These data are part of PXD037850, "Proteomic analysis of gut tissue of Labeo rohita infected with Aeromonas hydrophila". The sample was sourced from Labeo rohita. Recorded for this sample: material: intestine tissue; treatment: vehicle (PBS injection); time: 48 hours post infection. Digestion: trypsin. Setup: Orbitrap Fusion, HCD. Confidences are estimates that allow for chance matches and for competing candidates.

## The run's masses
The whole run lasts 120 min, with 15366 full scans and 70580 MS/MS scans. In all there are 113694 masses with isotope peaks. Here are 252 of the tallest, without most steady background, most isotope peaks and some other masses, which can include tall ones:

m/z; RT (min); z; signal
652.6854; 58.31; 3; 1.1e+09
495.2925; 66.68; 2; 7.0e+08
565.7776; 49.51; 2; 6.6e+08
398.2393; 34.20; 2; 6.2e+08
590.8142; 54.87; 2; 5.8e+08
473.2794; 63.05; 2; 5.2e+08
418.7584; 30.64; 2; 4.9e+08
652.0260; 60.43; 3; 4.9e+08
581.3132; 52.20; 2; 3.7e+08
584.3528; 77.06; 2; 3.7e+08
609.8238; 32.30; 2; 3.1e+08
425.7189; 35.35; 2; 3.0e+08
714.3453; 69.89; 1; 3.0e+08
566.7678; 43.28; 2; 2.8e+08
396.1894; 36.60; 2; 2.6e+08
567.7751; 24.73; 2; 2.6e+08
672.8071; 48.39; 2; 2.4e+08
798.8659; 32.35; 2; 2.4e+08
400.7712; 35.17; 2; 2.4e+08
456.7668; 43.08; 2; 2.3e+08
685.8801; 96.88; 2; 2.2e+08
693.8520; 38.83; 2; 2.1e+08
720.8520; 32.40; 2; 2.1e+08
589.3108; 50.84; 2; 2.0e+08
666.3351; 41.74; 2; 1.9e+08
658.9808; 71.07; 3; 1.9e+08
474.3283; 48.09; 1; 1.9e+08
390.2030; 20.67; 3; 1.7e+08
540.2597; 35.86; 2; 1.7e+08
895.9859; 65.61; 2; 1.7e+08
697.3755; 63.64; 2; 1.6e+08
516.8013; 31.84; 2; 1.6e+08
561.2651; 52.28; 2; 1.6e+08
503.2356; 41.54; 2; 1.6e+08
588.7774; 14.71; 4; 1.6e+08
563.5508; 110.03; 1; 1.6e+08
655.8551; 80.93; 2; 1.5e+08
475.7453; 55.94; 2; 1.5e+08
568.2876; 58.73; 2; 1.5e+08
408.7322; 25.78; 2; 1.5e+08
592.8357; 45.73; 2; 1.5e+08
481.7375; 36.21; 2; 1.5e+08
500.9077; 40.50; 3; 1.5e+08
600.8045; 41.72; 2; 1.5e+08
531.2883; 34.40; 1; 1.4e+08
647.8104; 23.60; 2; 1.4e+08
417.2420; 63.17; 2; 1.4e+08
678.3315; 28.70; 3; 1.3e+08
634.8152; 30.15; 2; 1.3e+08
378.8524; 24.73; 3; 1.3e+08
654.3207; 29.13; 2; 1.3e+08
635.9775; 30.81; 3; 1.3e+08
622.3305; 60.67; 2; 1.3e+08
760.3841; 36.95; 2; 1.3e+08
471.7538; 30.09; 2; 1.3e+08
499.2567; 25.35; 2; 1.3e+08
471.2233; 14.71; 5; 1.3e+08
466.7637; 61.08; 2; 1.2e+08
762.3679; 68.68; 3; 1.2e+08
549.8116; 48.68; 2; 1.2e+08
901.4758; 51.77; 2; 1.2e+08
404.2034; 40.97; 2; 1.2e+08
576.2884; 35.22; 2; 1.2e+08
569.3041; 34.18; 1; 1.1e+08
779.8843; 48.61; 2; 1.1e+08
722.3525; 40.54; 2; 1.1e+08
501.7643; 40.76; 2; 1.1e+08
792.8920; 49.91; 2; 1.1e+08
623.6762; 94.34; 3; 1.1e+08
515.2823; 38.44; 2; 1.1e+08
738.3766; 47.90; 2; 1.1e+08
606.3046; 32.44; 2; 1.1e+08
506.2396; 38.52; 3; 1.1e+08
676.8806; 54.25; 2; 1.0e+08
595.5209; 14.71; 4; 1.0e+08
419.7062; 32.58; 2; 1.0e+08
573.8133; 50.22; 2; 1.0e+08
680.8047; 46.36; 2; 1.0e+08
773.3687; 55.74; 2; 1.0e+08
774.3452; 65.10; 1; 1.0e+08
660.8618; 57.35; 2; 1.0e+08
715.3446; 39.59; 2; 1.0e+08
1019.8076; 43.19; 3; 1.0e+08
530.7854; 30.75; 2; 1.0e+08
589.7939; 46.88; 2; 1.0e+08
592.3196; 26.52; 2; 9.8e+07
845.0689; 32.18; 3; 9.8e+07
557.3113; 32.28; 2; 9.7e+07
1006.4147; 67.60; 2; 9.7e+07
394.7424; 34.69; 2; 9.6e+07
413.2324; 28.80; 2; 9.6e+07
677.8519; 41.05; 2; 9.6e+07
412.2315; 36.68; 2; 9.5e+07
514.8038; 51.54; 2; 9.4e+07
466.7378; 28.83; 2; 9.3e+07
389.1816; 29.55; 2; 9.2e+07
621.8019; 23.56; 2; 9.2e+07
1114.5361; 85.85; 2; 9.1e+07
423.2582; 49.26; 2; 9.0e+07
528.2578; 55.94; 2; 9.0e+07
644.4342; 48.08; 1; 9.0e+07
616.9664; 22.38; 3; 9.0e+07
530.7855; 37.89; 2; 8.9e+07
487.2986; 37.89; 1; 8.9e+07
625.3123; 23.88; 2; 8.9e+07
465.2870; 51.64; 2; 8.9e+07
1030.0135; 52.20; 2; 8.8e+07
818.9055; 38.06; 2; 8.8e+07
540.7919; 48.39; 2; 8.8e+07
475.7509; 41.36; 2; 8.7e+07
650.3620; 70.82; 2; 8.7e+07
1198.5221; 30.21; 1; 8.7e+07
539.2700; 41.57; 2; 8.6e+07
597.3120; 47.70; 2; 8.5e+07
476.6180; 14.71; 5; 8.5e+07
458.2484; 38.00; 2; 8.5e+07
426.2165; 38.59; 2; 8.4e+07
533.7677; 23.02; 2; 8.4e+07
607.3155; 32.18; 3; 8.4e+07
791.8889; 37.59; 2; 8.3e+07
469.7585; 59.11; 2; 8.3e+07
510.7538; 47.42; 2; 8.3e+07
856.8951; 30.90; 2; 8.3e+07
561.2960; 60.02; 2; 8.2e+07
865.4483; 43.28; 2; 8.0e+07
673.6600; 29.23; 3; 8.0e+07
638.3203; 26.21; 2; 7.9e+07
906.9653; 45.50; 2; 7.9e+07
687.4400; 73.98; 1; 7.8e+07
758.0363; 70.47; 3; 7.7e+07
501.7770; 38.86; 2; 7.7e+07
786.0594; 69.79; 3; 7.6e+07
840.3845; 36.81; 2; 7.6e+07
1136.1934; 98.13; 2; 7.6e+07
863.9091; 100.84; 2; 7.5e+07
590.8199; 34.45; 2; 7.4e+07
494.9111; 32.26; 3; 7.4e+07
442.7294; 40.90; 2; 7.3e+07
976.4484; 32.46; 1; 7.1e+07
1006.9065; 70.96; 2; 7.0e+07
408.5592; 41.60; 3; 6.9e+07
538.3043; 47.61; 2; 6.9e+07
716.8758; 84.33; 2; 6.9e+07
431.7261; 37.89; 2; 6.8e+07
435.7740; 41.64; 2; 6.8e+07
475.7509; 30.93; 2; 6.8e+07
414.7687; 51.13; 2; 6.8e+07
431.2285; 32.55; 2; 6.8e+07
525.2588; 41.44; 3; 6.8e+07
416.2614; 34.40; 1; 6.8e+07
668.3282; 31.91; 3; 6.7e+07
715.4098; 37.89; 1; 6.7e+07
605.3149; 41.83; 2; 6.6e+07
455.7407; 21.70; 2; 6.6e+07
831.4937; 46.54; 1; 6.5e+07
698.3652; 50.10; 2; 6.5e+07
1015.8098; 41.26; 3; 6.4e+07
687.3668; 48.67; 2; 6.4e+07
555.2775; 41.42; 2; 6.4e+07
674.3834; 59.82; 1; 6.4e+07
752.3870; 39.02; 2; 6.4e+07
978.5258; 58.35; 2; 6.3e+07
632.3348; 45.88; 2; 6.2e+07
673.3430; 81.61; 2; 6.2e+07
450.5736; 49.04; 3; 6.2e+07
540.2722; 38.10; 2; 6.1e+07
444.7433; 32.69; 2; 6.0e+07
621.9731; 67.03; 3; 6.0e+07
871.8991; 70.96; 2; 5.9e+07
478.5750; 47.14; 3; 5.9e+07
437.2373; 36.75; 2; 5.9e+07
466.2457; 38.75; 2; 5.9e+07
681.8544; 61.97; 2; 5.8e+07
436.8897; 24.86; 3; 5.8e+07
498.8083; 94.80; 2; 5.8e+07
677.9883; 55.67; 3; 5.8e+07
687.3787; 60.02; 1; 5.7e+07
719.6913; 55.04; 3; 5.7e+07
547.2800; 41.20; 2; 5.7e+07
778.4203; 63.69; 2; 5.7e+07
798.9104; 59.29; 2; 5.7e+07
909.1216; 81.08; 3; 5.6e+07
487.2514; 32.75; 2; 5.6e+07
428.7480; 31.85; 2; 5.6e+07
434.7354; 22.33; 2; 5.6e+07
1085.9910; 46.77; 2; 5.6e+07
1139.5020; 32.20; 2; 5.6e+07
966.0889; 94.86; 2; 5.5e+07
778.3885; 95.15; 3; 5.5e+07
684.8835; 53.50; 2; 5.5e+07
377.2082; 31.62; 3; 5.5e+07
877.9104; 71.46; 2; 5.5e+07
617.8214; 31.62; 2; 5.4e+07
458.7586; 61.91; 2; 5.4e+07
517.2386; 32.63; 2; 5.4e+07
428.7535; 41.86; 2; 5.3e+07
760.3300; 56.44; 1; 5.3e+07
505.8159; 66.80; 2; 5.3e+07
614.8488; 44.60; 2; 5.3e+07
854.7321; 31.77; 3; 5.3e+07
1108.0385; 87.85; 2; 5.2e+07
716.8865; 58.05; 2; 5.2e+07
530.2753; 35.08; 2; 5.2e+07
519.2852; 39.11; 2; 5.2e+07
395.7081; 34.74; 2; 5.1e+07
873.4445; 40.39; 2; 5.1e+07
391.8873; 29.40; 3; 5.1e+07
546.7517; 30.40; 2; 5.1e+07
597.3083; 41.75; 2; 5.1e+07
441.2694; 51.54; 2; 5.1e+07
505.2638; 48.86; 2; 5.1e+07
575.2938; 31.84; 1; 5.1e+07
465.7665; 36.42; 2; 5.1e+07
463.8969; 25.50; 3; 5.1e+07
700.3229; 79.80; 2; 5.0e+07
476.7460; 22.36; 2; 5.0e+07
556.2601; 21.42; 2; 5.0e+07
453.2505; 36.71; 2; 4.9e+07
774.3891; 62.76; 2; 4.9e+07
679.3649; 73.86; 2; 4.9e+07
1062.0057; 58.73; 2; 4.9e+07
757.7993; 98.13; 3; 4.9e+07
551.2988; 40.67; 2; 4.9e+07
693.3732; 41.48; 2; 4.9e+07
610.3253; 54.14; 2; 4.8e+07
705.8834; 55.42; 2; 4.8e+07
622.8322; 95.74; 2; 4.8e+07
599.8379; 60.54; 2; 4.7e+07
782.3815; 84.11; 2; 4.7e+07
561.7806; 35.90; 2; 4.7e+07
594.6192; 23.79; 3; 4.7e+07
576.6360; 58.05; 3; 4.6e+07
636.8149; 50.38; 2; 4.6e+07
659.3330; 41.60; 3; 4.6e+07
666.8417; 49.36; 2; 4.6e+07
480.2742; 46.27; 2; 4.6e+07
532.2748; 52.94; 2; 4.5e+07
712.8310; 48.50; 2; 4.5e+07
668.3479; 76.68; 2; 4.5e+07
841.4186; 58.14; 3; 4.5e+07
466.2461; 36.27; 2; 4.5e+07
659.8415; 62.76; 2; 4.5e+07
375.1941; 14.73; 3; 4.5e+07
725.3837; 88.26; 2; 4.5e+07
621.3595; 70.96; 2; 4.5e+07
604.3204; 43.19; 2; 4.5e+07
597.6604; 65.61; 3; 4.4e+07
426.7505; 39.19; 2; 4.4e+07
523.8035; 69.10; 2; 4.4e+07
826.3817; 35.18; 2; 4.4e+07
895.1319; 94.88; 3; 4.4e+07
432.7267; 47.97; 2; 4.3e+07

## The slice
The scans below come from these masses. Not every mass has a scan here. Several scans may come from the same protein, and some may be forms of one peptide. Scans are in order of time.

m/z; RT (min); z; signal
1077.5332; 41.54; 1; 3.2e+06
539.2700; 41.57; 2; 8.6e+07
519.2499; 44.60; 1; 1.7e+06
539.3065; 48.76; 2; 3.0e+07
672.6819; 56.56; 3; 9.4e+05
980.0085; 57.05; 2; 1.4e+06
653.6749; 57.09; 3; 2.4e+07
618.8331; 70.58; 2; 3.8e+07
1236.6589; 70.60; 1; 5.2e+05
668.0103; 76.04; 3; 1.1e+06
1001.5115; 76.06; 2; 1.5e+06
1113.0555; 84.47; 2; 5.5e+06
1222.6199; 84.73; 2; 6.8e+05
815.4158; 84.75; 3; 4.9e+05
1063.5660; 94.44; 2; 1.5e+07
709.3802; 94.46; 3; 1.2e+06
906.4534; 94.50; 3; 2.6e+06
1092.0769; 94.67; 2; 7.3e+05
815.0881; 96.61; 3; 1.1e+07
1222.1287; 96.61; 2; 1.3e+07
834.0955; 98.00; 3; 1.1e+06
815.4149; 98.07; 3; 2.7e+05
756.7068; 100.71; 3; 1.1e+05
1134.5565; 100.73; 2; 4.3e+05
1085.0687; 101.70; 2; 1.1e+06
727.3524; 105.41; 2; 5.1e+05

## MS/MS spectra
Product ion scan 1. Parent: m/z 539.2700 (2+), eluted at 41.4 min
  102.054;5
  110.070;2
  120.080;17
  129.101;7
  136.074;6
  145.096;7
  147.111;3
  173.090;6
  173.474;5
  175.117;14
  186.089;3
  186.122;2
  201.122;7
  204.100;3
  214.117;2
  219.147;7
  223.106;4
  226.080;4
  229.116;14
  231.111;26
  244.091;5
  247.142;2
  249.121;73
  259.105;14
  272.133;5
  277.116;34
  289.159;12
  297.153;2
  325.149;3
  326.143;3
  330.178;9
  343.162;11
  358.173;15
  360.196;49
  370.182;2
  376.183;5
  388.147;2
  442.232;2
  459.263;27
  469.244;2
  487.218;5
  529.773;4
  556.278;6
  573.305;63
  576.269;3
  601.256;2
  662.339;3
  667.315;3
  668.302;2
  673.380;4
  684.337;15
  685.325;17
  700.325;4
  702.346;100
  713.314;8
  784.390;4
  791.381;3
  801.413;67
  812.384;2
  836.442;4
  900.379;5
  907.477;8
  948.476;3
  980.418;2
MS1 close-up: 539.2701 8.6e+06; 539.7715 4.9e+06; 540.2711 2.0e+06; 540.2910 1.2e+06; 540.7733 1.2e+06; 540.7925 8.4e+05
What each peak is: 702.346 = y_6, 249.121 = a_2, 801.413 = y_7, 573.305 = y_5, 360.196 = y_3, 277.116 = b_2, 459.263 = y_4, 685.325 = y_6-NH3, 120.080 = F immonium, 358.173 = b_3-H2O, 684.337 = y_6-H2O, 259.105 = b_2-H2O, 175.117 = y_1, 229.116 = int VE, 289.159 = y_2, 343.162 = y_6-NH3(2+), 201.122 = int VE-CO, 219.147 = int FV-CO, 556.278 = y_5-NH3, 102.054 = a_1, 272.133 = y_2-NH3, 244.091 = int EN, 487.218 = b_4-H2O, 376.183 = b_3, 700.325 = b_6-H2O, 226.080 = int EN-H2O, 784.390 = y_7-NH3, 948.476 = y_8, 214.117 = int NV, 442.232 = y_4-NH3, 247.142 = int FV, 186.122 = int NV-CO, 601.256 = b_5-H2O
Match: EFVENVANR
Chance of being right: 99%
Source protein: Phosphorylase b kinase regulatory subunit (ROHU_015029, A0A498NR97)

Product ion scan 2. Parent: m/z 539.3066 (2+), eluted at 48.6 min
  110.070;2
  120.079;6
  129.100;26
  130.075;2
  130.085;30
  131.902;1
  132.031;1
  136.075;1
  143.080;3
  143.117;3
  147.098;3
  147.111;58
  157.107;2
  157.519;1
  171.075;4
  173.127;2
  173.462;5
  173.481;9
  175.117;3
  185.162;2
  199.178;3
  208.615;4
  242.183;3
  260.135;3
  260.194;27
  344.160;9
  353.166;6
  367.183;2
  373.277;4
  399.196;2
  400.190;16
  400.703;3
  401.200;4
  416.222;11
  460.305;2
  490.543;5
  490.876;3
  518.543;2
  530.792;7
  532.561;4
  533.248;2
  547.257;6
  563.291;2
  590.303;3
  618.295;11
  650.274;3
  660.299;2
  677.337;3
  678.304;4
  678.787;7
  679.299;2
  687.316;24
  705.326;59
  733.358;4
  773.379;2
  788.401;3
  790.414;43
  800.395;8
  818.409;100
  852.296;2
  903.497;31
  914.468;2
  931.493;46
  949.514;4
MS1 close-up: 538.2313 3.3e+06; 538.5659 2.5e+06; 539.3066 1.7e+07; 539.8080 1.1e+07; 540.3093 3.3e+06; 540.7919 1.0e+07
What each peak is: 818.409 = b_7, 705.326 = b_6, 147.111 = y_1, 931.493 = b_8, 790.414 = a_7, 903.497 = a_8, 130.085 = y_1-NH3, 260.194 = y_2, 129.100 = y_1-H2O, 687.316 = b_6-H2O, 400.190 = b_3, 618.295 = b_5, 344.160 = b_6-H2O(2+), 800.395 = b_7-H2O, 530.792 = p-NH3(2+), 353.166 = b_6(2+), 120.079 = F immonium, 547.257 = b_4, 401.200 = b_7-NH3(2+), 373.277 = y_3, 242.183 = y_2-H2O, 400.703 = b_7-H2O(2+), 590.303 = a_5, 460.305 = y_4, 914.468 = b_8-NH3
Match: RQDFASLIK
Chance of being right: 99%
Source protein: Phosphorylase b kinase regulatory subunit (ROHU_015029, A0A498NR97)

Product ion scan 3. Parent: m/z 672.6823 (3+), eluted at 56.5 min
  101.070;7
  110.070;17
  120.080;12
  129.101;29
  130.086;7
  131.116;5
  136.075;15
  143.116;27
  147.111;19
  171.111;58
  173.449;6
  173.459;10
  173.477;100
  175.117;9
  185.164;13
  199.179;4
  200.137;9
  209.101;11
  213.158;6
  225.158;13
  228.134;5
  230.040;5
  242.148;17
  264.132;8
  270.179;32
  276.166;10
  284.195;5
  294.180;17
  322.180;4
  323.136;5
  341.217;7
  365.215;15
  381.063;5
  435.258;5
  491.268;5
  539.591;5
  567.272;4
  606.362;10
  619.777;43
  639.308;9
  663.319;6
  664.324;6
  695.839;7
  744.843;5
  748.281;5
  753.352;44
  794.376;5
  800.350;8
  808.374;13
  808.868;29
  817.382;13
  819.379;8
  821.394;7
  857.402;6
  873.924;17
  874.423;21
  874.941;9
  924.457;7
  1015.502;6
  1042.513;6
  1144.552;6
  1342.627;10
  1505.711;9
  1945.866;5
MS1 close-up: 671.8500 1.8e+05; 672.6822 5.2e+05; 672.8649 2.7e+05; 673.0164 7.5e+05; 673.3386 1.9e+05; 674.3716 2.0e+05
What each peak is: 171.111 = b_2, 753.352 = y_12(2+), 270.179 = b_3, 129.101 = y_1-H2O, 808.868 = y_13-NH3(2+), 143.116 = a_2, 874.423 = y_14(2+) iso1, 147.111 = y_1, 294.180 = y_2, 873.924 = y_14(2+), 110.070 = H immonium, 242.148 = int LQ, 365.215 = y_3, 136.075 = Y immonium, 185.164 = int VL-CO, 817.382 = y_13(2+), 808.374 = y_13-H2O(2+), 120.080 = F immonium, 1342.627 = y_11, 606.362 = y_5, 276.166 = y_2-H2O, 1505.711 = y_12, 130.086 = y_1-NH3, 101.070 = Q immonium, 341.217 = int VLQ, 213.158 = int VL, 744.843 = y_12-NH3(2+), 284.195 = int AVL
Match: VAVLQYGNENQH(cam)QLAFK
Chance of being right: 60%
Other contenders: VAVLQYGNE(cam)NQHQLAFK - 10%
Source protein: Phosphorylase b kinase regulatory subunit (ROHU_015029, A0A498NR97), if the peptide is right

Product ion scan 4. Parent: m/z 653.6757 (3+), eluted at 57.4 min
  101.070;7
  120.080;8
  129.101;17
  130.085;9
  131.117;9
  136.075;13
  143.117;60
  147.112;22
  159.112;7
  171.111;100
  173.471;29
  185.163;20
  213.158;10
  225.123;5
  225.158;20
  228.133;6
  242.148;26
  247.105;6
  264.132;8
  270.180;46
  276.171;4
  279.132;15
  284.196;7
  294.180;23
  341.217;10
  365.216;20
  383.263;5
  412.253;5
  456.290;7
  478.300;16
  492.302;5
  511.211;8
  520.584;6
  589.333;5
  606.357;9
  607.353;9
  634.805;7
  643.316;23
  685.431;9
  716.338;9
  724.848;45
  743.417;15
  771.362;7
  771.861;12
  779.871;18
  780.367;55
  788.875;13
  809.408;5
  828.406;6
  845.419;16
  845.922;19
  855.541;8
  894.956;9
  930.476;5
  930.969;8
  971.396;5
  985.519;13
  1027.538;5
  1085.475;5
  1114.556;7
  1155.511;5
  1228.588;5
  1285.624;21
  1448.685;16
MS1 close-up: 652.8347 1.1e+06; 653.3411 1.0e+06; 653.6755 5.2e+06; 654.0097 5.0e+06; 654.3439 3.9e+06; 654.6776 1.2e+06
What each peak is: 171.111 = b_2, 143.117 = a_2, 780.367 = y_13-NH3(2+), 270.180 = b_3, 724.848 = y_12(2+), 242.148 = int LQ, 643.316 = y_11(2+), 294.180 = y_2, 147.112 = y_1, 1285.624 = y_11, 185.163 = int VL-CO, 365.216 = y_3, 845.922 = y_14(2+) iso1, 779.871 = y_13-H2O(2+), 129.101 = y_1-H2O, 1448.685 = y_12, 478.300 = y_4, 845.419 = y_14(2+), 743.417 = y_6, 985.519 = y_8, 136.075 = Y immonium, 788.875 = y_13(2+), 341.217 = int VLQ, 213.158 = int VL, 716.338 = y_12-NH3(2+), 130.085 = y_1-NH3, 606.357 = y_5, 894.956 = y_15(2+), 120.080 = F immonium, 930.969 = y_16(2+) iso1, 101.070 = Q immonium, 1114.556 = y_9, 634.805 = y_11-NH3(2+), 284.196 = int AVL, 930.476 = y_16(2+), 383.263 = b_4, 1228.588 = y_10, 412.253 = int AVLQ, 589.333 = y_5-NH3, 276.171 = y_2-H2O
Match: VAVLQYGNENQHQLAFK
Chance of being right: 99%
Source protein: Phosphorylase b kinase regulatory subunit (ROHU_015029, A0A498NR97)

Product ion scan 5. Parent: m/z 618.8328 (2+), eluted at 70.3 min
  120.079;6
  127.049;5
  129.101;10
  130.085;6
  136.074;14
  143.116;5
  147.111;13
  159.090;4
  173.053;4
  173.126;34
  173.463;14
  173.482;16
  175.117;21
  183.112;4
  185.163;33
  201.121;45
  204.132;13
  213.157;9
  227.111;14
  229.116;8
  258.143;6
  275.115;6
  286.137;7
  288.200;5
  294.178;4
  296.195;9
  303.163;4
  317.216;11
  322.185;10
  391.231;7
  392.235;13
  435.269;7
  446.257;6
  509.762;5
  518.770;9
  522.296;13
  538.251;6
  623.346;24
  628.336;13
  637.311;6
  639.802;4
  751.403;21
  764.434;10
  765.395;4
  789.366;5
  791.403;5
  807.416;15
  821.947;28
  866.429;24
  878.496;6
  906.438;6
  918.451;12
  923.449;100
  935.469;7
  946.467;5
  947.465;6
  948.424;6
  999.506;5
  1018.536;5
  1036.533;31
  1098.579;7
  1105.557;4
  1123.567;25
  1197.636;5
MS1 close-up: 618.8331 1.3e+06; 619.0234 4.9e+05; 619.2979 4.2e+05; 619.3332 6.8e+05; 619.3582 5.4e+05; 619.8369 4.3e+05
What each peak is: 923.449 = y_8, 201.121 = b_2, 173.126 = a_2, 1036.533 = y_9, 1123.567 = y_10, 623.346 = y_5, 866.429 = y_7, 751.403 = y_6, 175.117 = y_1, 522.296 = y_4, 322.185 = y_2, 518.770 = y_9(2+), 296.195 = b_3-H2O, 286.137 = int LGD, 435.269 = y_3, 120.079 = F immonium, 258.143 = int SLG, 509.762 = y_9-H2O(2+), 173.053 = int GD, 1105.557 = y_10-H2O, 183.112 = b_2-H2O
Match: LSLGDQTSIFR
Chance of being right: 99%
Source protein: Phosphorylase b kinase regulatory subunit (ROHU_015029, A0A498NR97)

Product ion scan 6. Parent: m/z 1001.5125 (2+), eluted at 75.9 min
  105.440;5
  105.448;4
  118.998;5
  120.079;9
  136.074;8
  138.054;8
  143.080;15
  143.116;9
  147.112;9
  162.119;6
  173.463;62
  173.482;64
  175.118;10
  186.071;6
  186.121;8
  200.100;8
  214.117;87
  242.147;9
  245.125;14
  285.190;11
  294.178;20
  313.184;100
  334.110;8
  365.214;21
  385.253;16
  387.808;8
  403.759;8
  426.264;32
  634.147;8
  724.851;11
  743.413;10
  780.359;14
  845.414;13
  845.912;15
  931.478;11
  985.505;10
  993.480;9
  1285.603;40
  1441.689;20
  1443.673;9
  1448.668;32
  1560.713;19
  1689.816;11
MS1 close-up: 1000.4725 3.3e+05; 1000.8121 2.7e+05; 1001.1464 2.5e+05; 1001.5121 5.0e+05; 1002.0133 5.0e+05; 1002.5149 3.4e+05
Compared with scan 4, this peptide measures about 43.01 Da heavier. Shared peaks include scan 4's y_1, y_2, y_3, y_6, y_8, y_11, y_12 and y_14(2+). Shifted by that mass: that scan's b_2 to 214.117, b_3 to 313.184, b_4 to 426.264.
What each peak is: 313.184 = b_3, 214.117 = b_2, 1285.603 = y_11, 1448.668 = y_12, 426.264 = b_4, 365.214 = y_3, 294.178 = y_2, 845.912 = b_15-H2O(2+), 143.080 = b_1, 780.359 = y_13-NH3(2+), 845.414 = y_14(2+), 285.190 = a_3, 1689.816 = y_14, 743.413 = y_6, 985.505 = y_8, 147.112 = y_1, 120.079 = F immonium, 242.147 = int LQ, 136.074 = Y immonium, 186.121 = a_2
Match: (carb)-VAVLQYGNENQHQLAFK
Chance of being right: 90%
Source protein: Phosphorylase b kinase regulatory subunit (ROHU_015029, A0A498NR97)

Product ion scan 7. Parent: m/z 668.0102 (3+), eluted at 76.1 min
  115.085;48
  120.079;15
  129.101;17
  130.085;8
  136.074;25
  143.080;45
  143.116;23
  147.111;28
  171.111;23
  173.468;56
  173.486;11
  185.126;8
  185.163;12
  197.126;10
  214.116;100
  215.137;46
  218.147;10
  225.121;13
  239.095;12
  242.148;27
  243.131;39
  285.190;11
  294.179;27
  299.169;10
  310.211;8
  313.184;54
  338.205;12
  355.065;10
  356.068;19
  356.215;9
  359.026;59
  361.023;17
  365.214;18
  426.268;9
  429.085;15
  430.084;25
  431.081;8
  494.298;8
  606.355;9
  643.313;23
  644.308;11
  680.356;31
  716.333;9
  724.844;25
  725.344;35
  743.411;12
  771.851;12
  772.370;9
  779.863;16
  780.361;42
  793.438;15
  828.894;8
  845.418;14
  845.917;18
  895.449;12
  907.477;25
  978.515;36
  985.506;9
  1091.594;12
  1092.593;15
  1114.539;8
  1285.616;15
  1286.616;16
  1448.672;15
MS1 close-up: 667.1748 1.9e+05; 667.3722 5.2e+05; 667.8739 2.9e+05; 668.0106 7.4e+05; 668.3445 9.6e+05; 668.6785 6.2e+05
The same neutral mass as scan 6, in a different charge state and at about the same time. Recurring here: scan 6's y_1, y_2, y_3, y_6, y_8, y_11, y_12 and y_14(2+).
What each peak is: 214.116 = b_2, 313.184 = b_3, 115.085 = a_1, 143.080 = b_1, 780.361 = y_13-NH3(2+), 725.344 = y_12(2+) iso1, 147.111 = y_1, 294.179 = y_2, 242.148 = int LQ, 724.844 = y_12(2+), 136.074 = Y immonium, 643.313 = y_11(2+), 143.116 = int AV-CO, 171.111 = int AV, 365.214 = y_3, 845.917 = b_15-H2O(2+), 129.101 = y_1-H2O, 1286.616 = y_11 iso1, 779.863 = y_13-H2O(2+), 120.079 = F immonium, 1285.616 = y_11, 1448.672 = y_12, 845.418 = y_14(2+), 743.411 = y_6, 285.190 = a_3, 606.355 = y_5, 716.333 = y_12-NH3(2+), 985.506 = y_8, 426.268 = b_4, 130.085 = y_1-NH3, 1114.539 = y_9, 185.126 = int LA
Match: (carb)-VAVLQYGNENQHQLAFK
Chance of being right: 85%
Source protein: Phosphorylase b kinase regulatory subunit (ROHU_015029, A0A498NR97)

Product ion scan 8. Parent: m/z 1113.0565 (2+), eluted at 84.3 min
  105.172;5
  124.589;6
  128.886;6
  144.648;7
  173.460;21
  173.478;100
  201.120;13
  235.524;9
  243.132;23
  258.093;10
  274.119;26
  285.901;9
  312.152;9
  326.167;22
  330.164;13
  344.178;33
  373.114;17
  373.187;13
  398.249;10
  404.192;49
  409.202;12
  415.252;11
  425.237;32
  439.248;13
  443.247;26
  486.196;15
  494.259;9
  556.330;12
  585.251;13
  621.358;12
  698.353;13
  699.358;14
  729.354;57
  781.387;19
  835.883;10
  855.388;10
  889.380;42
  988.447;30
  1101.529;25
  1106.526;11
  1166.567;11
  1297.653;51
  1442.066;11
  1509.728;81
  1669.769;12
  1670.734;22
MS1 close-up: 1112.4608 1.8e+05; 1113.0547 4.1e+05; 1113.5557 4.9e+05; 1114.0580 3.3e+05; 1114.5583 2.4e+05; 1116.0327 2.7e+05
What each peak is: 1509.728 = y_13, 729.354 = y_6, 1297.653 = y_11, 404.192 = y_3, 889.380 = y_7, 344.178 = b_3, 425.237 = b_4-H2O, 988.447 = y_8, 443.247 = b_4, 274.119 = int LC(cam), 1101.529 = y_9, 243.132 = b_2, 326.167 = b_3-H2O, 373.114 = int C(cam)PD, 486.196 = int LC(cam)PD, 201.120 = int TV, 373.187 = int VLC(cam), 698.353 = b_6-H2O, 330.164 = int ETV, 409.202 = int PDPV, 556.330 = b_5, 621.358 = int PDPVIV, 1669.769 = y_14, 415.252 = a_4, 312.152 = int DPV
Match: IETVLC(cam)PDPVIVC(cam)PDLPC(cam)K
Chance of being right: 99%
Source protein: Phosphorylase b kinase regulatory subunit (ROHU_015029, A0A498NR97)

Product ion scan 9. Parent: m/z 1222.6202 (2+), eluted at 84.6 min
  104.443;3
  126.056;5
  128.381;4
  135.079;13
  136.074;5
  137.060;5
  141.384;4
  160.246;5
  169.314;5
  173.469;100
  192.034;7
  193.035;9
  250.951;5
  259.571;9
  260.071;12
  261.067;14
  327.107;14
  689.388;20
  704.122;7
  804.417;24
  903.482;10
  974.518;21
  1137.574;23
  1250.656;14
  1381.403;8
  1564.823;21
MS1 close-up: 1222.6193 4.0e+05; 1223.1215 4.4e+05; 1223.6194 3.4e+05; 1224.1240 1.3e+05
What each peak is: 804.417 = y_7, 1137.574 = y_10, 1564.823 = y_15, 974.518 = y_9, 689.388 = y_6, 1250.656 = y_11, 903.482 = y_8, 136.074 = Y immonium
Match: YLDSTSNVGSGIIYAVN(deam)NIVTSR
Chance of being right: 85%
Source protein: Phosphorylase b kinase regulatory subunit (ROHU_015029, A0A498NR97)

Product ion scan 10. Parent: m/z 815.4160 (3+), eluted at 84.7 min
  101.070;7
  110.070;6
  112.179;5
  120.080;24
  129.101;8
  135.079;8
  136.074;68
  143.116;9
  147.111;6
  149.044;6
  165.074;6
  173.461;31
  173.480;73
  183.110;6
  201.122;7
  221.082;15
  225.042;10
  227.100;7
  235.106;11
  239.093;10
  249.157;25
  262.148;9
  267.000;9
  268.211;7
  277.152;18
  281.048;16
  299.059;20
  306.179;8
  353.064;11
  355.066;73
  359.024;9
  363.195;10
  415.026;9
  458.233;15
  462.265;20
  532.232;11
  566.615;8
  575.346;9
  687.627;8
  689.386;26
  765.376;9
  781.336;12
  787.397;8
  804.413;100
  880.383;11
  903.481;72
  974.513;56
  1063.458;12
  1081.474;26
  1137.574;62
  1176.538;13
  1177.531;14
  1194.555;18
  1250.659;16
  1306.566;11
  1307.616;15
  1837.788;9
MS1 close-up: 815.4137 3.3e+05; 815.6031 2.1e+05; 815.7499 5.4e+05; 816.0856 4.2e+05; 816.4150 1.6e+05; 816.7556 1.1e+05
The same neutral mass as scan 9, in a different charge state and at about the same time. Recurring here: scan 9's y_6, y_7, y_8, y_9, y_10 and y_11.
What each peak is: 804.413 = y_7, 903.481 = y_8, 136.074 = Y immonium, 1137.574 = y_10, 974.513 = y_9, 1081.474 = b_11, 689.386 = y_6, 249.157 = a_2, 462.265 = y_4, 277.152 = b_2, 1194.555 = b_12, 1250.659 = y_11, 1177.531 = b_12-NH3, 1176.538 = b_12-H2O, 781.336 = b_7, 1063.458 = b_11-H2O, 235.106 = int YA, 363.195 = y_3, 575.346 = y_5, 262.148 = y_2, 787.397 = y_7-NH3, 201.122 = int VT, 183.110 = int VT-H2O
Match: YLDSTSNVGSGIIYAVN(deam)NIVTSR
Chance of being right: 95%
Source protein: Phosphorylase b kinase regulatory subunit (ROHU_015029, A0A498NR97)

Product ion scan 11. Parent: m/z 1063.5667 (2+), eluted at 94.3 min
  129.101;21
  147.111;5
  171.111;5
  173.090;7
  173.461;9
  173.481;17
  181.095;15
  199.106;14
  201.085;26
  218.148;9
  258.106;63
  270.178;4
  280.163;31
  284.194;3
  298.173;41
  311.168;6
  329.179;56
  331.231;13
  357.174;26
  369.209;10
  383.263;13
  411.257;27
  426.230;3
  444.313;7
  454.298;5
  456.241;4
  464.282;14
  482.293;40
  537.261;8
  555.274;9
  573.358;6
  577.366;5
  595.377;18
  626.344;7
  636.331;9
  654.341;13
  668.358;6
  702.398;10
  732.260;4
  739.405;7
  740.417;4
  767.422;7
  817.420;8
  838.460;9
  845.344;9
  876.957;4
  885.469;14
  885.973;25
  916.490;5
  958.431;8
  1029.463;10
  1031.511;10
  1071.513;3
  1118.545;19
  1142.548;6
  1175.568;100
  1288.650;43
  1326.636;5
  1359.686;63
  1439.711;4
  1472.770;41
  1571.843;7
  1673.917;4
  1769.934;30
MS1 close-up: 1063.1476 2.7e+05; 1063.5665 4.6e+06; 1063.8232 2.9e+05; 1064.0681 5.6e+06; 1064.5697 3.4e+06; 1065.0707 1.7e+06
What each peak is: 1175.568 = y_11, 258.106 = b_3, 1359.686 = y_13, 329.179 = a_4, 1288.650 = y_12, 298.173 = int VPT, 1472.770 = y_14, 482.293 = int PTVIA, 280.163 = int VPT-H2O, 1769.934 = y_17, 411.257 = int PTVI, 201.085 = b_2, 357.174 = b_4, 885.973 = y_17(2+) iso1, 129.101 = y_1-H2O, 1118.545 = y_10, 595.377 = int PTVIAI, 181.095 = int PT-H2O, 199.106 = int PT, 885.469 = y_17(2+), 331.231 = y_3, 654.341 = b_7, 702.398 = y_6, 1031.511 = y_9, 838.460 = b_9, 555.274 = b_6, 636.331 = b_7-H2O, 218.148 = y_2, 537.261 = b_6-H2O, 817.420 = y_7, 626.344 = a_7, 767.422 = b_8, 444.313 = y_4, 1571.843 = y_15, 173.090 = a_2, 573.358 = y_5, 916.490 = y_8, 171.111 = int IG, 147.111 = y_1, 876.957 = y_17-NH3(2+), 284.194 = int VIA
Match: AEGVPTVIAIGSDVDEEILAK
Chance of being right: 99%
Source protein: Phosphorylase b kinase regulatory subunit (ROHU_015029, A0A498NR97)

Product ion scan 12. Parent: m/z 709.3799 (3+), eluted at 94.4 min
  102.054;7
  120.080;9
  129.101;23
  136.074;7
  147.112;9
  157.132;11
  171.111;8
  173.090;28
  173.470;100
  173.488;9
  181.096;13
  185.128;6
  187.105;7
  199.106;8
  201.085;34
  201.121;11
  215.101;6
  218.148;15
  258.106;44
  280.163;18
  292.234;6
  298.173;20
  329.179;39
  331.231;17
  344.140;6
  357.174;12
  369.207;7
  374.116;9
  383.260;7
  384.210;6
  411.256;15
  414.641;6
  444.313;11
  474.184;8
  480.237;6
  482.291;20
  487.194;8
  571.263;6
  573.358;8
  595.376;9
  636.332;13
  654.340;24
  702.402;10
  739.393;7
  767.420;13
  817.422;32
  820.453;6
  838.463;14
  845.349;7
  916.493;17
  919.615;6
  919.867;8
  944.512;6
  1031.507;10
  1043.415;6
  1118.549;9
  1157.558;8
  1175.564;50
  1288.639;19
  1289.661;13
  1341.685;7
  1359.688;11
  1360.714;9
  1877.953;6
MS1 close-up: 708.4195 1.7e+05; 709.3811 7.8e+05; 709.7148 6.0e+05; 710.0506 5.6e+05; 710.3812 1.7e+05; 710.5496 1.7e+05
The same neutral mass as scan 11, in a different charge state and at about the same time. Shared peaks include that scan's y_6, y_7, y_8, y_9, y_10, y_11, y_12 and y_13.
What each peak is: 1175.564 = y_11, 258.106 = b_3, 329.179 = a_4, 201.085 = b_2, 817.422 = y_7, 173.090 = a_2, 654.340 = b_7, 129.101 = y_1-H2O, 482.291 = int PTVIA, 298.173 = int VPT, 1288.639 = y_12, 280.163 = int VPT-H2O, 916.493 = y_8, 331.231 = y_3, 218.148 = y_2, 411.256 = int PTVI, 838.463 = b_9, 636.332 = b_7-H2O, 181.096 = int PT-H2O, 767.420 = b_8, 357.174 = b_4, 157.132 = int IA-CO, 1359.688 = y_13, 201.121 = y_2-NH3, 444.313 = y_4, 1031.507 = y_9, 702.402 = y_6, 595.376 = int PTVIAI, 374.116 = int DEE, 1118.549 = y_10, 147.112 = y_1, 1157.558 = y_11-H2O, 171.111 = int IG, 573.358 = y_5, 199.106 = int PT, 1341.685 = y_13-H2O, 187.105 = int DV-CO, 102.054 = E immonium, 820.453 = b_9-H2O, 344.140 = int VDE, 215.101 = int DV, 185.128 = int IA
Match: AEGVPTVIAIGSDVDEEILAK
Chance of being right: 99%
Source protein: Phosphorylase b kinase regulatory subunit (ROHU_015029, A0A498NR97)

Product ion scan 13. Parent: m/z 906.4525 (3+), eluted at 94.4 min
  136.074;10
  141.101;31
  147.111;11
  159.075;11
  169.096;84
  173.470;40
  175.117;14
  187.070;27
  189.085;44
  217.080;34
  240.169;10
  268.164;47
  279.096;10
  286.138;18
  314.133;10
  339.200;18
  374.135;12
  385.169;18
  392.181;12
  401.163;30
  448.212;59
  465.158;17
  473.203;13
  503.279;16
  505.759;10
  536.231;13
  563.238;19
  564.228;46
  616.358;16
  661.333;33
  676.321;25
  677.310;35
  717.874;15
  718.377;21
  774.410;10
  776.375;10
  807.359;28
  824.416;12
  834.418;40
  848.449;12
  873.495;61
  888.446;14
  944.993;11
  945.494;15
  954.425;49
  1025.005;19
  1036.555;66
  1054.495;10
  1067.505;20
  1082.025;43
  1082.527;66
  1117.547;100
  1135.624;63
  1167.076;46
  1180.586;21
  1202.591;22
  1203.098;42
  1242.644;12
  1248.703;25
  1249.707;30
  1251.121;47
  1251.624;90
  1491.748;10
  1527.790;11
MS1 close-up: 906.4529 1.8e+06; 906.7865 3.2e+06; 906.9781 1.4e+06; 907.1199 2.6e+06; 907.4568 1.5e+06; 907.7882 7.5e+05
What each peak is: 1117.547 = y_19(2+), 1251.624 = y_22(2+) iso1, 1082.527 = y_18(2+) iso1, 448.212 = y_4, 954.425 = y_8, 1251.121 = y_22(2+), 268.164 = int PAV, 1167.076 = y_20(2+), 189.085 = a_2, 1082.025 = y_18(2+), 1203.098 = y_21(2+) iso1, 834.418 = y_22(3+), 217.080 = b_2, 807.359 = y_7, 676.321 = y_6, 1202.591 = y_21(2+), 1180.586 = y_10, 1067.505 = y_9, 563.238 = y_5, 1025.005 = y_17(2+), 385.169 = b_4, 339.200 = int PAVA, 286.138 = a_3, 945.494 = y_16(2+) iso1, 175.117 = y_1, 888.446 = y_15(2+), 824.416 = y_14(2+), 944.993 = y_16(2+), 1491.748 = y_13, 314.133 = b_3
Match: SEPAVANC(cam)IQRPVDIIFMLDGSER
Chance of being right: 99%
Source protein: Phosphorylase b kinase regulatory subunit (ROHU_015029, A0A498NR97)

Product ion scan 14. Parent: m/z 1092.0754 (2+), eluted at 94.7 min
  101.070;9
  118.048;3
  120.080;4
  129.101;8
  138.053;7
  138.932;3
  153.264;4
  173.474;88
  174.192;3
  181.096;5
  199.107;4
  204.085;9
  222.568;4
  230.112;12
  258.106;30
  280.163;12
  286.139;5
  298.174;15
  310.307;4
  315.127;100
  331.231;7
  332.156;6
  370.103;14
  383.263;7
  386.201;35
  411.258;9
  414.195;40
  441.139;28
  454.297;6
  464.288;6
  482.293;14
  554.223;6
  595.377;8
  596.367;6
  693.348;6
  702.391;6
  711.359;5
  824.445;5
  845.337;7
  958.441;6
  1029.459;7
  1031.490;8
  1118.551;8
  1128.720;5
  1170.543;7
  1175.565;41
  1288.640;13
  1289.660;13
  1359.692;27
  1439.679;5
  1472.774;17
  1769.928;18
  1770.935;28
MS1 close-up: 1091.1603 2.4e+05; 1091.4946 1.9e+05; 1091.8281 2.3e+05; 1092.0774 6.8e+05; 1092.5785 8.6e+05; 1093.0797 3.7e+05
Compared with scan 11, the neutral mass is about 57.02 Da heavier. Shared peaks include that scan's y_3, y_6, y_10, y_11, y_12, y_13, y_14 and y_17. Shifted by that mass: scan 11's b_2 to 258.106, b_3 to 315.127, b_4 to 414.195, b_7 to 711.359, b_8 to 824.445.
What each peak is: 315.127 = b_3, 1175.565 = y_11, 414.195 = b_4, 386.201 = a_4, 258.106 = b_2, 1770.935 = y_17 iso1, 1359.692 = y_13, 1769.928 = y_17, 1472.774 = y_14, 298.174 = int VPT, 482.293 = int PTVIA, 1288.640 = y_12, 280.163 = int VPT-H2O, 230.112 = a_2, 101.070 = a_1, 411.258 = int PTVI, 129.101 = y_1-H2O, 595.377 = int PTVIAI, 1118.551 = y_10, 331.231 = y_3, 693.348 = b_7-H2O, 702.391 = y_6, 711.359 = b_7, 824.445 = b_8, 181.096 = int PT-H2O, 286.139 = int EGV, 199.107 = int PT
Match: (cam)-AEGVPTVIAIGSDVDEEILAK
Chance of being right: 70%
Source protein: Phosphorylase b kinase regulatory subunit (ROHU_015029, A0A498NR97), if the peptide is right

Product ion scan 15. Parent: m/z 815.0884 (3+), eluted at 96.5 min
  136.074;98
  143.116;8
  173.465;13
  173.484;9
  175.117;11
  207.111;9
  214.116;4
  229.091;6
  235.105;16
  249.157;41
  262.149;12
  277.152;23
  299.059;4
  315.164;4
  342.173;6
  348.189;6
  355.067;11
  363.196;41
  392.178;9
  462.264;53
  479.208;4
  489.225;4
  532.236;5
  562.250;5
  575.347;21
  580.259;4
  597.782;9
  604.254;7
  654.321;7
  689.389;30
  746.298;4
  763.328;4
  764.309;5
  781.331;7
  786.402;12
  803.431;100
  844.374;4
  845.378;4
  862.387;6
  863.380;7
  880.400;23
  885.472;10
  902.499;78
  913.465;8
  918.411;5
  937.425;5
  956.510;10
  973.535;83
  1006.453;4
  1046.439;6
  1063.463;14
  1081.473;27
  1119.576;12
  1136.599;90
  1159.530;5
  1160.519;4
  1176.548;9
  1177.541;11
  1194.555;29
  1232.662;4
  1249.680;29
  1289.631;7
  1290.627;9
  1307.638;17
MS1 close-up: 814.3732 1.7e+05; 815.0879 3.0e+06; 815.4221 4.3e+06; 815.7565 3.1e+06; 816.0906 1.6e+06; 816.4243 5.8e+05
Against scan 9, this peptide measures about 0.98 Da lighter. Shared peaks include that scan's y_6. Shifted by that mass: that scan's y_7 to 803.431, y_8 to 902.499, y_9 to 973.535, y_10 to 1136.599, y_11 to 1249.680.
What each peak is: 803.431 = y_7, 136.074 = Y immonium, 1136.599 = y_10, 973.535 = y_9, 902.499 = y_8, 462.264 = y_4, 249.157 = a_2, 363.196 = y_3, 689.389 = y_6, 1194.555 = b_12, 1249.680 = y_11, 1081.473 = b_11, 880.400 = b_8, 277.152 = b_2, 575.347 = y_5, 1307.638 = b_13, 235.105 = int YA, 1063.463 = b_11-H2O, 262.149 = y_2, 1119.576 = y_10-NH3, 786.402 = y_7-NH3, 1177.541 = b_12-H2O iso1, 175.117 = y_1, 956.510 = y_9-NH3, 885.472 = y_8-NH3, 207.111 = int YA-CO, 1176.548 = b_12-H2O, 392.178 = b_3, 1290.627 = b_13-H2O iso1, 863.380 = b_8-NH3, 781.331 = b_7, 1289.631 = b_13-H2O, 348.189 = int IYA, 342.173 = int NNI, 229.091 = int NN, 862.387 = b_8-H2O, 937.425 = b_9, 562.250 = b_5-H2O, 764.309 = b_7-NH3, 315.164 = int GSGI, 214.116 = int NV, 580.259 = b_5, 763.328 = b_7-H2O, 1232.662 = y_11-NH3, 479.208 = b_4
Match: YLDSTSNVGSGIIYAVNNIVTSR
Chance of being right: 99%
Source protein: Phosphorylase b kinase regulatory subunit (ROHU_015029, A0A498NR97)

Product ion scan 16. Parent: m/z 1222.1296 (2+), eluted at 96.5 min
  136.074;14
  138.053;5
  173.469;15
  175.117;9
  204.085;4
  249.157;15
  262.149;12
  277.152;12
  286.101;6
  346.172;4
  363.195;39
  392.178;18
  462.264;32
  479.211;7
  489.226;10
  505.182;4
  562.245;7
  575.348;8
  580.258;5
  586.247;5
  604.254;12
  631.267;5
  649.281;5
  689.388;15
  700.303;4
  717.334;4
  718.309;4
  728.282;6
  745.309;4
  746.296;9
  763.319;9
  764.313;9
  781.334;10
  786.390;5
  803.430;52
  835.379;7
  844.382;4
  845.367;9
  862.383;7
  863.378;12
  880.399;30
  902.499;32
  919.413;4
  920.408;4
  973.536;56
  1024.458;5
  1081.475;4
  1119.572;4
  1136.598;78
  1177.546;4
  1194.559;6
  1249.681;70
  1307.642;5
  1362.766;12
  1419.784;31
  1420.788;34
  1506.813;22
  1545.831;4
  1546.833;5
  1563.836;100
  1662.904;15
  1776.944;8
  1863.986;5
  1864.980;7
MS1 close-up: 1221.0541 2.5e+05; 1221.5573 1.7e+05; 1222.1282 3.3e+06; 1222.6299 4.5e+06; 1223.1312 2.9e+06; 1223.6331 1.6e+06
The same neutral mass as scan 15, at another charge and at about the same time. Recurring here: that scan's y_4, y_5, y_6, y_7, y_8, y_9, y_10 and y_11.
What each peak is: 1563.836 = y_15, 1136.598 = y_10, 1249.681 = y_11, 973.536 = y_9, 803.430 = y_7, 363.195 = y_3, 1420.788 = y_13 iso1, 902.499 = y_8, 462.264 = y_4, 1419.784 = y_13, 880.399 = b_8, 1506.813 = y_14, 392.178 = b_3, 249.157 = a_2, 1662.904 = y_16, 689.388 = y_6, 136.074 = Y immonium, 1362.766 = y_12, 863.378 = b_8-NH3, 262.149 = y_2, 277.152 = b_2, 781.334 = b_7, 175.117 = y_1, 763.319 = b_7-H2O, 764.313 = b_7-NH3, 575.348 = y_5, 1776.944 = y_17, 562.245 = b_5-H2O, 1864.980 = y_18 iso1, 479.211 = b_4, 862.383 = b_8-H2O, 1194.559 = b_12, 1546.833 = y_15-H2O iso1, 580.258 = b_5, 649.281 = b_6-H2O, 1863.986 = y_18, 1307.642 = b_13, 1024.458 = b_10, 1081.475 = b_11, 920.408 = b_9-H2O iso1, 1119.572 = y_10-NH3, 346.172 = y_3-NH3, 1545.831 = y_15-H2O, 919.413 = b_9-H2O
Match: YLDSTSNVGSGIIYAVNNIVTSR
Chance of being right: 99%
Source protein: Phosphorylase b kinase regulatory subunit (ROHU_015029, A0A498NR97)

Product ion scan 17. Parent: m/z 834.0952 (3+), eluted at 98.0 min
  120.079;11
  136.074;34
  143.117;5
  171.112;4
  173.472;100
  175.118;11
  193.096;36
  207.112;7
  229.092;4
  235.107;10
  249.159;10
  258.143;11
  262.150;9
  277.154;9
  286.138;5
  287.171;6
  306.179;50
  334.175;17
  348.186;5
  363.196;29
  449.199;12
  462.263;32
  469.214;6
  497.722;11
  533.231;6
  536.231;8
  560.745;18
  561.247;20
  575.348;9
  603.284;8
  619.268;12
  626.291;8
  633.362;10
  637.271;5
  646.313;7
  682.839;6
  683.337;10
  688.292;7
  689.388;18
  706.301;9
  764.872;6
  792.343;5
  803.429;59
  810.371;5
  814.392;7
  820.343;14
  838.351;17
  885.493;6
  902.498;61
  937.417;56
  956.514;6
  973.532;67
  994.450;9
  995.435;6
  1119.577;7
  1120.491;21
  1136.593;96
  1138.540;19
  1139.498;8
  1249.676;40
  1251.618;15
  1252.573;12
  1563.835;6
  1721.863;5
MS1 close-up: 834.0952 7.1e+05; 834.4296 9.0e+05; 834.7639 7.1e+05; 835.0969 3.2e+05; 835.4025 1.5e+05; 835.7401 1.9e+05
Against scan 16, this peptide measures about 57.02 Da heavier. Recurring here: scan 16's y_5, y_6, y_7, y_8, y_9, y_10, y_11 and y_15. Shifted by that mass: scan 16's b_2 to 334.175, b_3 to 449.199, b_4 to 536.231, b_5 to 637.271, b_7 to 838.351.
What each peak is: 1136.593 = y_10, 973.532 = y_9, 902.498 = y_8, 803.429 = y_7, 937.417 = b_8, 306.179 = a_2, 1249.676 = y_11, 193.096 = a_1, 136.074 = Y immonium, 462.263 = y_4, 363.196 = y_3, 1120.491 = b_11-H2O, 689.388 = y_6, 838.351 = b_7, 334.175 = b_2, 820.343 = b_7-H2O, 619.268 = b_5-H2O, 449.199 = b_3, 175.118 = y_1, 258.143 = int SGI, 249.159 = int IY-CO, 235.107 = int YA, 575.348 = y_5, 262.150 = y_2, 277.154 = int IY, 706.301 = b_6-H2O, 536.231 = b_4, 207.112 = int YA-CO, 1119.577 = y_10-NH3, 956.514 = y_9-NH3, 1563.835 = y_15, 637.271 = b_5, 143.117 = int GI-CO, 229.092 = int NN, 171.112 = int GI
Match: (cam)-YLDSTSNVGSGIIYAVNNIVTSR
Chance of being right: 55%
Source protein: Phosphorylase b kinase regulatory subunit (ROHU_015029, A0A498NR97), if the peptide is right

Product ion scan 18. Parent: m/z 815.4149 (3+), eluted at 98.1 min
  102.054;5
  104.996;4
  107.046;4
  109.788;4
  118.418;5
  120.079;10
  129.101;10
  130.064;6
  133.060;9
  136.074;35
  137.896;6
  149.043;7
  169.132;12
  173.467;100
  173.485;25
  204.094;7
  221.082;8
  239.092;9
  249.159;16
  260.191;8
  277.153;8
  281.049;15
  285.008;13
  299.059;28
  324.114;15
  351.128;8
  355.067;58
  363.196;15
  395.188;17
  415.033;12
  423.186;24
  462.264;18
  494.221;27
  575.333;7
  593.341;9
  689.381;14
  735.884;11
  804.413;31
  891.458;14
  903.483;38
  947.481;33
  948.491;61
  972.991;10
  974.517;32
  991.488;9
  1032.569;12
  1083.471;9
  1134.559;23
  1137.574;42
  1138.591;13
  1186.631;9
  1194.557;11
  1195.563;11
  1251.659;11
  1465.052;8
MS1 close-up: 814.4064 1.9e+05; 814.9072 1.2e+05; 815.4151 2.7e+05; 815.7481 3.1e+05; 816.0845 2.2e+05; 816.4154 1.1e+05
The same neutral mass as scan 9, at another charge, but 13 min later. Recurring here: scan 9's y_6, y_7, y_8, y_9 and y_10.
What each peak is: 1137.574 = y_10, 903.483 = y_8, 136.074 = Y immonium, 974.517 = y_9, 804.413 = y_7, 462.264 = y_4, 249.159 = a_2, 363.196 = y_3, 689.381 = y_6, 1195.563 = b_12 iso1, 1194.557 = b_12, 277.153 = b_2
Match: YLDSTSNVGSGIIYAVN(deam)NIVTSR
Chance of being right: 85%
Source protein: Phosphorylase b kinase regulatory subunit (ROHU_015029, A0A498NR97)

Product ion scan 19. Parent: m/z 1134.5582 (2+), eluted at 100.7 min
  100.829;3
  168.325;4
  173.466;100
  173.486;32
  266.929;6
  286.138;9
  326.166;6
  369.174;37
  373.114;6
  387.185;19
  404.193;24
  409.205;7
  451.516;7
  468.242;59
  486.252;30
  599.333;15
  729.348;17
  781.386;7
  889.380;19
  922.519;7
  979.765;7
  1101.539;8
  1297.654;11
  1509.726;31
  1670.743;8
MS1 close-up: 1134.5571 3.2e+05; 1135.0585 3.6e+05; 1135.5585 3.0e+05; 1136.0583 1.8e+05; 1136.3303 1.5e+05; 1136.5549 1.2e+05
Against scan 8, the neutral mass is about 43.00 Da heavier. Shared peaks include scan 8's y_3, y_6, y_7, y_9, y_11 and y_13. Moved by the same mass: scan 8's b_2 to 286.138, b_3 to 387.185, b_4 to 486.252, b_5 to 599.333.
What each peak is: 468.242 = b_4-H2O, 369.174 = b_3-H2O, 1509.726 = y_13, 486.252 = b_4, 404.193 = y_3, 387.185 = b_3, 889.380 = y_7, 729.348 = y_6, 599.333 = b_5, 1297.654 = y_11, 286.138 = b_2, 1101.539 = y_9, 409.205 = int PDPV, 373.114 = int C(cam)PD, 326.166 = int PDL
Match: (carb)-IETVLC(cam)PDPVIVC(cam)PDLPC(cam)K
Chance of being right: 90%
Source protein: Phosphorylase b kinase regulatory subunit (ROHU_015029, A0A498NR97)

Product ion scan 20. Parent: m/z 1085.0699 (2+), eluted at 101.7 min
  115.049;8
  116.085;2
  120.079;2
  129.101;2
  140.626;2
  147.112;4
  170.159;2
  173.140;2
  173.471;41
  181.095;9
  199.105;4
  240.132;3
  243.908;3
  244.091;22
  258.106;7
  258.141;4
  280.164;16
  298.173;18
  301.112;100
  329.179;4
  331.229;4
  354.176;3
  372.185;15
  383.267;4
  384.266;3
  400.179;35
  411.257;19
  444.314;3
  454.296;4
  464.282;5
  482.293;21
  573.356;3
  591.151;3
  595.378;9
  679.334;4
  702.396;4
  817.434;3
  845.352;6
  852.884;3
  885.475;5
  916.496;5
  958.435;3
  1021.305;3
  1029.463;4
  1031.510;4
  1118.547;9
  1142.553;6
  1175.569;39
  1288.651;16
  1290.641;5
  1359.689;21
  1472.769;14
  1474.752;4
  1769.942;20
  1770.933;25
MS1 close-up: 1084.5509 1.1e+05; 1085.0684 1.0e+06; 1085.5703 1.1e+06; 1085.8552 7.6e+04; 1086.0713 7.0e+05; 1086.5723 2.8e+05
Relative to scan 11, the neutral mass is about 43.01 Da heavier. The peaks in common include that scan's y_9, y_10, y_11, y_12, y_13, y_14, y_17 and y_17(2+). Shifted by that mass: scan 11's b_2 to 244.091, b_3 to 301.112, b_4 to 400.179.
What each peak is: 301.112 = b_3, 1175.569 = y_11, 400.179 = b_4, 1770.933 = y_17 iso1, 244.091 = b_2, 482.293 = int PTVIA, 1359.689 = y_13, 1769.942 = y_17, 411.257 = int PTVI, 298.173 = int VPT, 1288.651 = y_12, 280.164 = int VPT-H2O, 372.185 = a_4, 1472.769 = y_14, 1118.547 = y_10, 595.378 = int PTVIAI, 181.095 = int PT-H2O, 115.049 = b_1, 885.475 = y_17(2+), 916.496 = y_8, 679.334 = b_7-H2O, 331.229 = y_3, 1031.510 = y_9, 329.179 = int AIGS, 702.396 = y_6, 258.141 = int IGS, 147.112 = y_1, 199.105 = int PT, 240.132 = int IGS-H2O, 573.356 = y_5, 444.314 = y_4, 129.101 = y_1-H2O
Match: (carb)-AEGVPTVIAIGSDVDEEILAK
Chance of being right: 85%
Source protein: Phosphorylase b kinase regulatory subunit (ROHU_015029, A0A498NR97)

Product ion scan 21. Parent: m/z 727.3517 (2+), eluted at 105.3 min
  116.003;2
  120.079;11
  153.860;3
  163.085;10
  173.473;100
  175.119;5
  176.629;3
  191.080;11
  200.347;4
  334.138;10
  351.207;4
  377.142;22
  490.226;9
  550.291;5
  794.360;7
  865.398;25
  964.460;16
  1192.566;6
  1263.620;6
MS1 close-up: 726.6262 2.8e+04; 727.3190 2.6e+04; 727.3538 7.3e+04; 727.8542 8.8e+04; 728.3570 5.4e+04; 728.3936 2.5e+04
What each peak is: 865.398 = y_7, 377.142 = b_3, 964.460 = y_8, 191.080 = b_1, 120.079 = F immonium, 163.085 = a_1, 490.226 = b_4, 794.360 = y_6, 1192.566 = y_10, 1263.620 = y_11, 175.119 = y_1, 550.291 = y_4
Match: (carb)-FADLVAEDFIDR
Chance of being right: 90%
Source protein: Phosphorylase b kinase regulatory subunit (ROHU_015029, A0A498NR97)

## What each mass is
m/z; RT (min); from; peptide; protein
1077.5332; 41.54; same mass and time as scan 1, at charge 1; EFVENVANR; Phosphorylase b kinase regulatory subunit (A0A498NR97)
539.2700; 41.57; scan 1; EFVENVANR; Phosphorylase b kinase regulatory subunit (A0A498NR97)
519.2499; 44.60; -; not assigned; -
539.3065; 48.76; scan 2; RQDFASLIK; Phosphorylase b kinase regulatory subunit (A0A498NR97)
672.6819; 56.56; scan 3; VAVLQYGNENQH(cam)QLAFK (uncertain); Phosphorylase b kinase regulatory subunit (A0A498NR97), if the peptide is right
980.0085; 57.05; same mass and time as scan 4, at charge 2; VAVLQYGNENQHQLAFK; Phosphorylase b kinase regulatory subunit (A0A498NR97)
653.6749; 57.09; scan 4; VAVLQYGNENQHQLAFK; Phosphorylase b kinase regulatory subunit (A0A498NR97)
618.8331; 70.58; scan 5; LSLGDQTSIFR; Phosphorylase b kinase regulatory subunit (A0A498NR97)
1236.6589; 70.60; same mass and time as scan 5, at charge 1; LSLGDQTSIFR; Phosphorylase b kinase regulatory subunit (A0A498NR97)
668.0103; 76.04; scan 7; (carb)-VAVLQYGNENQHQLAFK; Phosphorylase b kinase regulatory subunit (A0A498NR97)
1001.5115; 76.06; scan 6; (carb)-VAVLQYGNENQHQLAFK; Phosphorylase b kinase regulatory subunit (A0A498NR97)
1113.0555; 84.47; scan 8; IETVLC(cam)PDPVIVC(cam)PDLPC(cam)K; Phosphorylase b kinase regulatory subunit (A0A498NR97)
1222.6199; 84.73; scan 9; YLDSTSNVGSGIIYAVN(deam)NIVTSR; Phosphorylase b kinase regulatory subunit (A0A498NR97)
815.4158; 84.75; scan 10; YLDSTSNVGSGIIYAVN(deam)NIVTSR; Phosphorylase b kinase regulatory subunit (A0A498NR97)
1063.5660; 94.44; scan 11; AEGVPTVIAIGSDVDEEILAK; Phosphorylase b kinase regulatory subunit (A0A498NR97)
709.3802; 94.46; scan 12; AEGVPTVIAIGSDVDEEILAK; Phosphorylase b kinase regulatory subunit (A0A498NR97)
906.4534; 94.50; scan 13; SEPAVANC(cam)IQRPVDIIFMLDGSER; Phosphorylase b kinase regulatory subunit (A0A498NR97)
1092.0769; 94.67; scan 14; (cam)-AEGVPTVIAIGSDVDEEILAK (uncertain); Phosphorylase b kinase regulatory subunit (A0A498NR97), if the peptide is right
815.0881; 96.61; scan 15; YLDSTSNVGSGIIYAVNNIVTSR; Phosphorylase b kinase regulatory subunit (A0A498NR97)
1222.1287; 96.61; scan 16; YLDSTSNVGSGIIYAVNNIVTSR; Phosphorylase b kinase regulatory subunit (A0A498NR97)
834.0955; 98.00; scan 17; (cam)-YLDSTSNVGSGIIYAVNNIVTSR (uncertain); Phosphorylase b kinase regulatory subunit (A0A498NR97), if the peptide is right
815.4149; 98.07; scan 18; YLDSTSNVGSGIIYAVN(deam)NIVTSR; Phosphorylase b kinase regulatory subunit (A0A498NR97)
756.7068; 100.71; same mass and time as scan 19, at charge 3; (carb)-IETVLC(cam)PDPVIVC(cam)PDLPC(cam)K; Phosphorylase b kinase regulatory subunit (A0A498NR97)
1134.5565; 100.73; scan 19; (carb)-IETVLC(cam)PDPVIVC(cam)PDLPC(cam)K; Phosphorylase b kinase regulatory subunit (A0A498NR97)
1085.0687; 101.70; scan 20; (carb)-AEGVPTVIAIGSDVDEEILAK; Phosphorylase b kinase regulatory subunit (A0A498NR97)
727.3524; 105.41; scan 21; (carb)-FADLVAEDFIDR; Phosphorylase b kinase regulatory subunit (A0A498NR97)

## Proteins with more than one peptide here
- Scans 1, 2, 4, 5, 6, 7, 8, 9, 10, 11, 12, 13, 15, 16, 18, 19, 20 and 21: 9 peptides of Phosphorylase b kinase regulatory subunit (ROHU_015029, A0A498NR97). These scans cover residues 764-818, 829-837, 852-868, 885-907 and 943-983 of its 1995 residues. Scans 3, 14 and 17 may belong here too.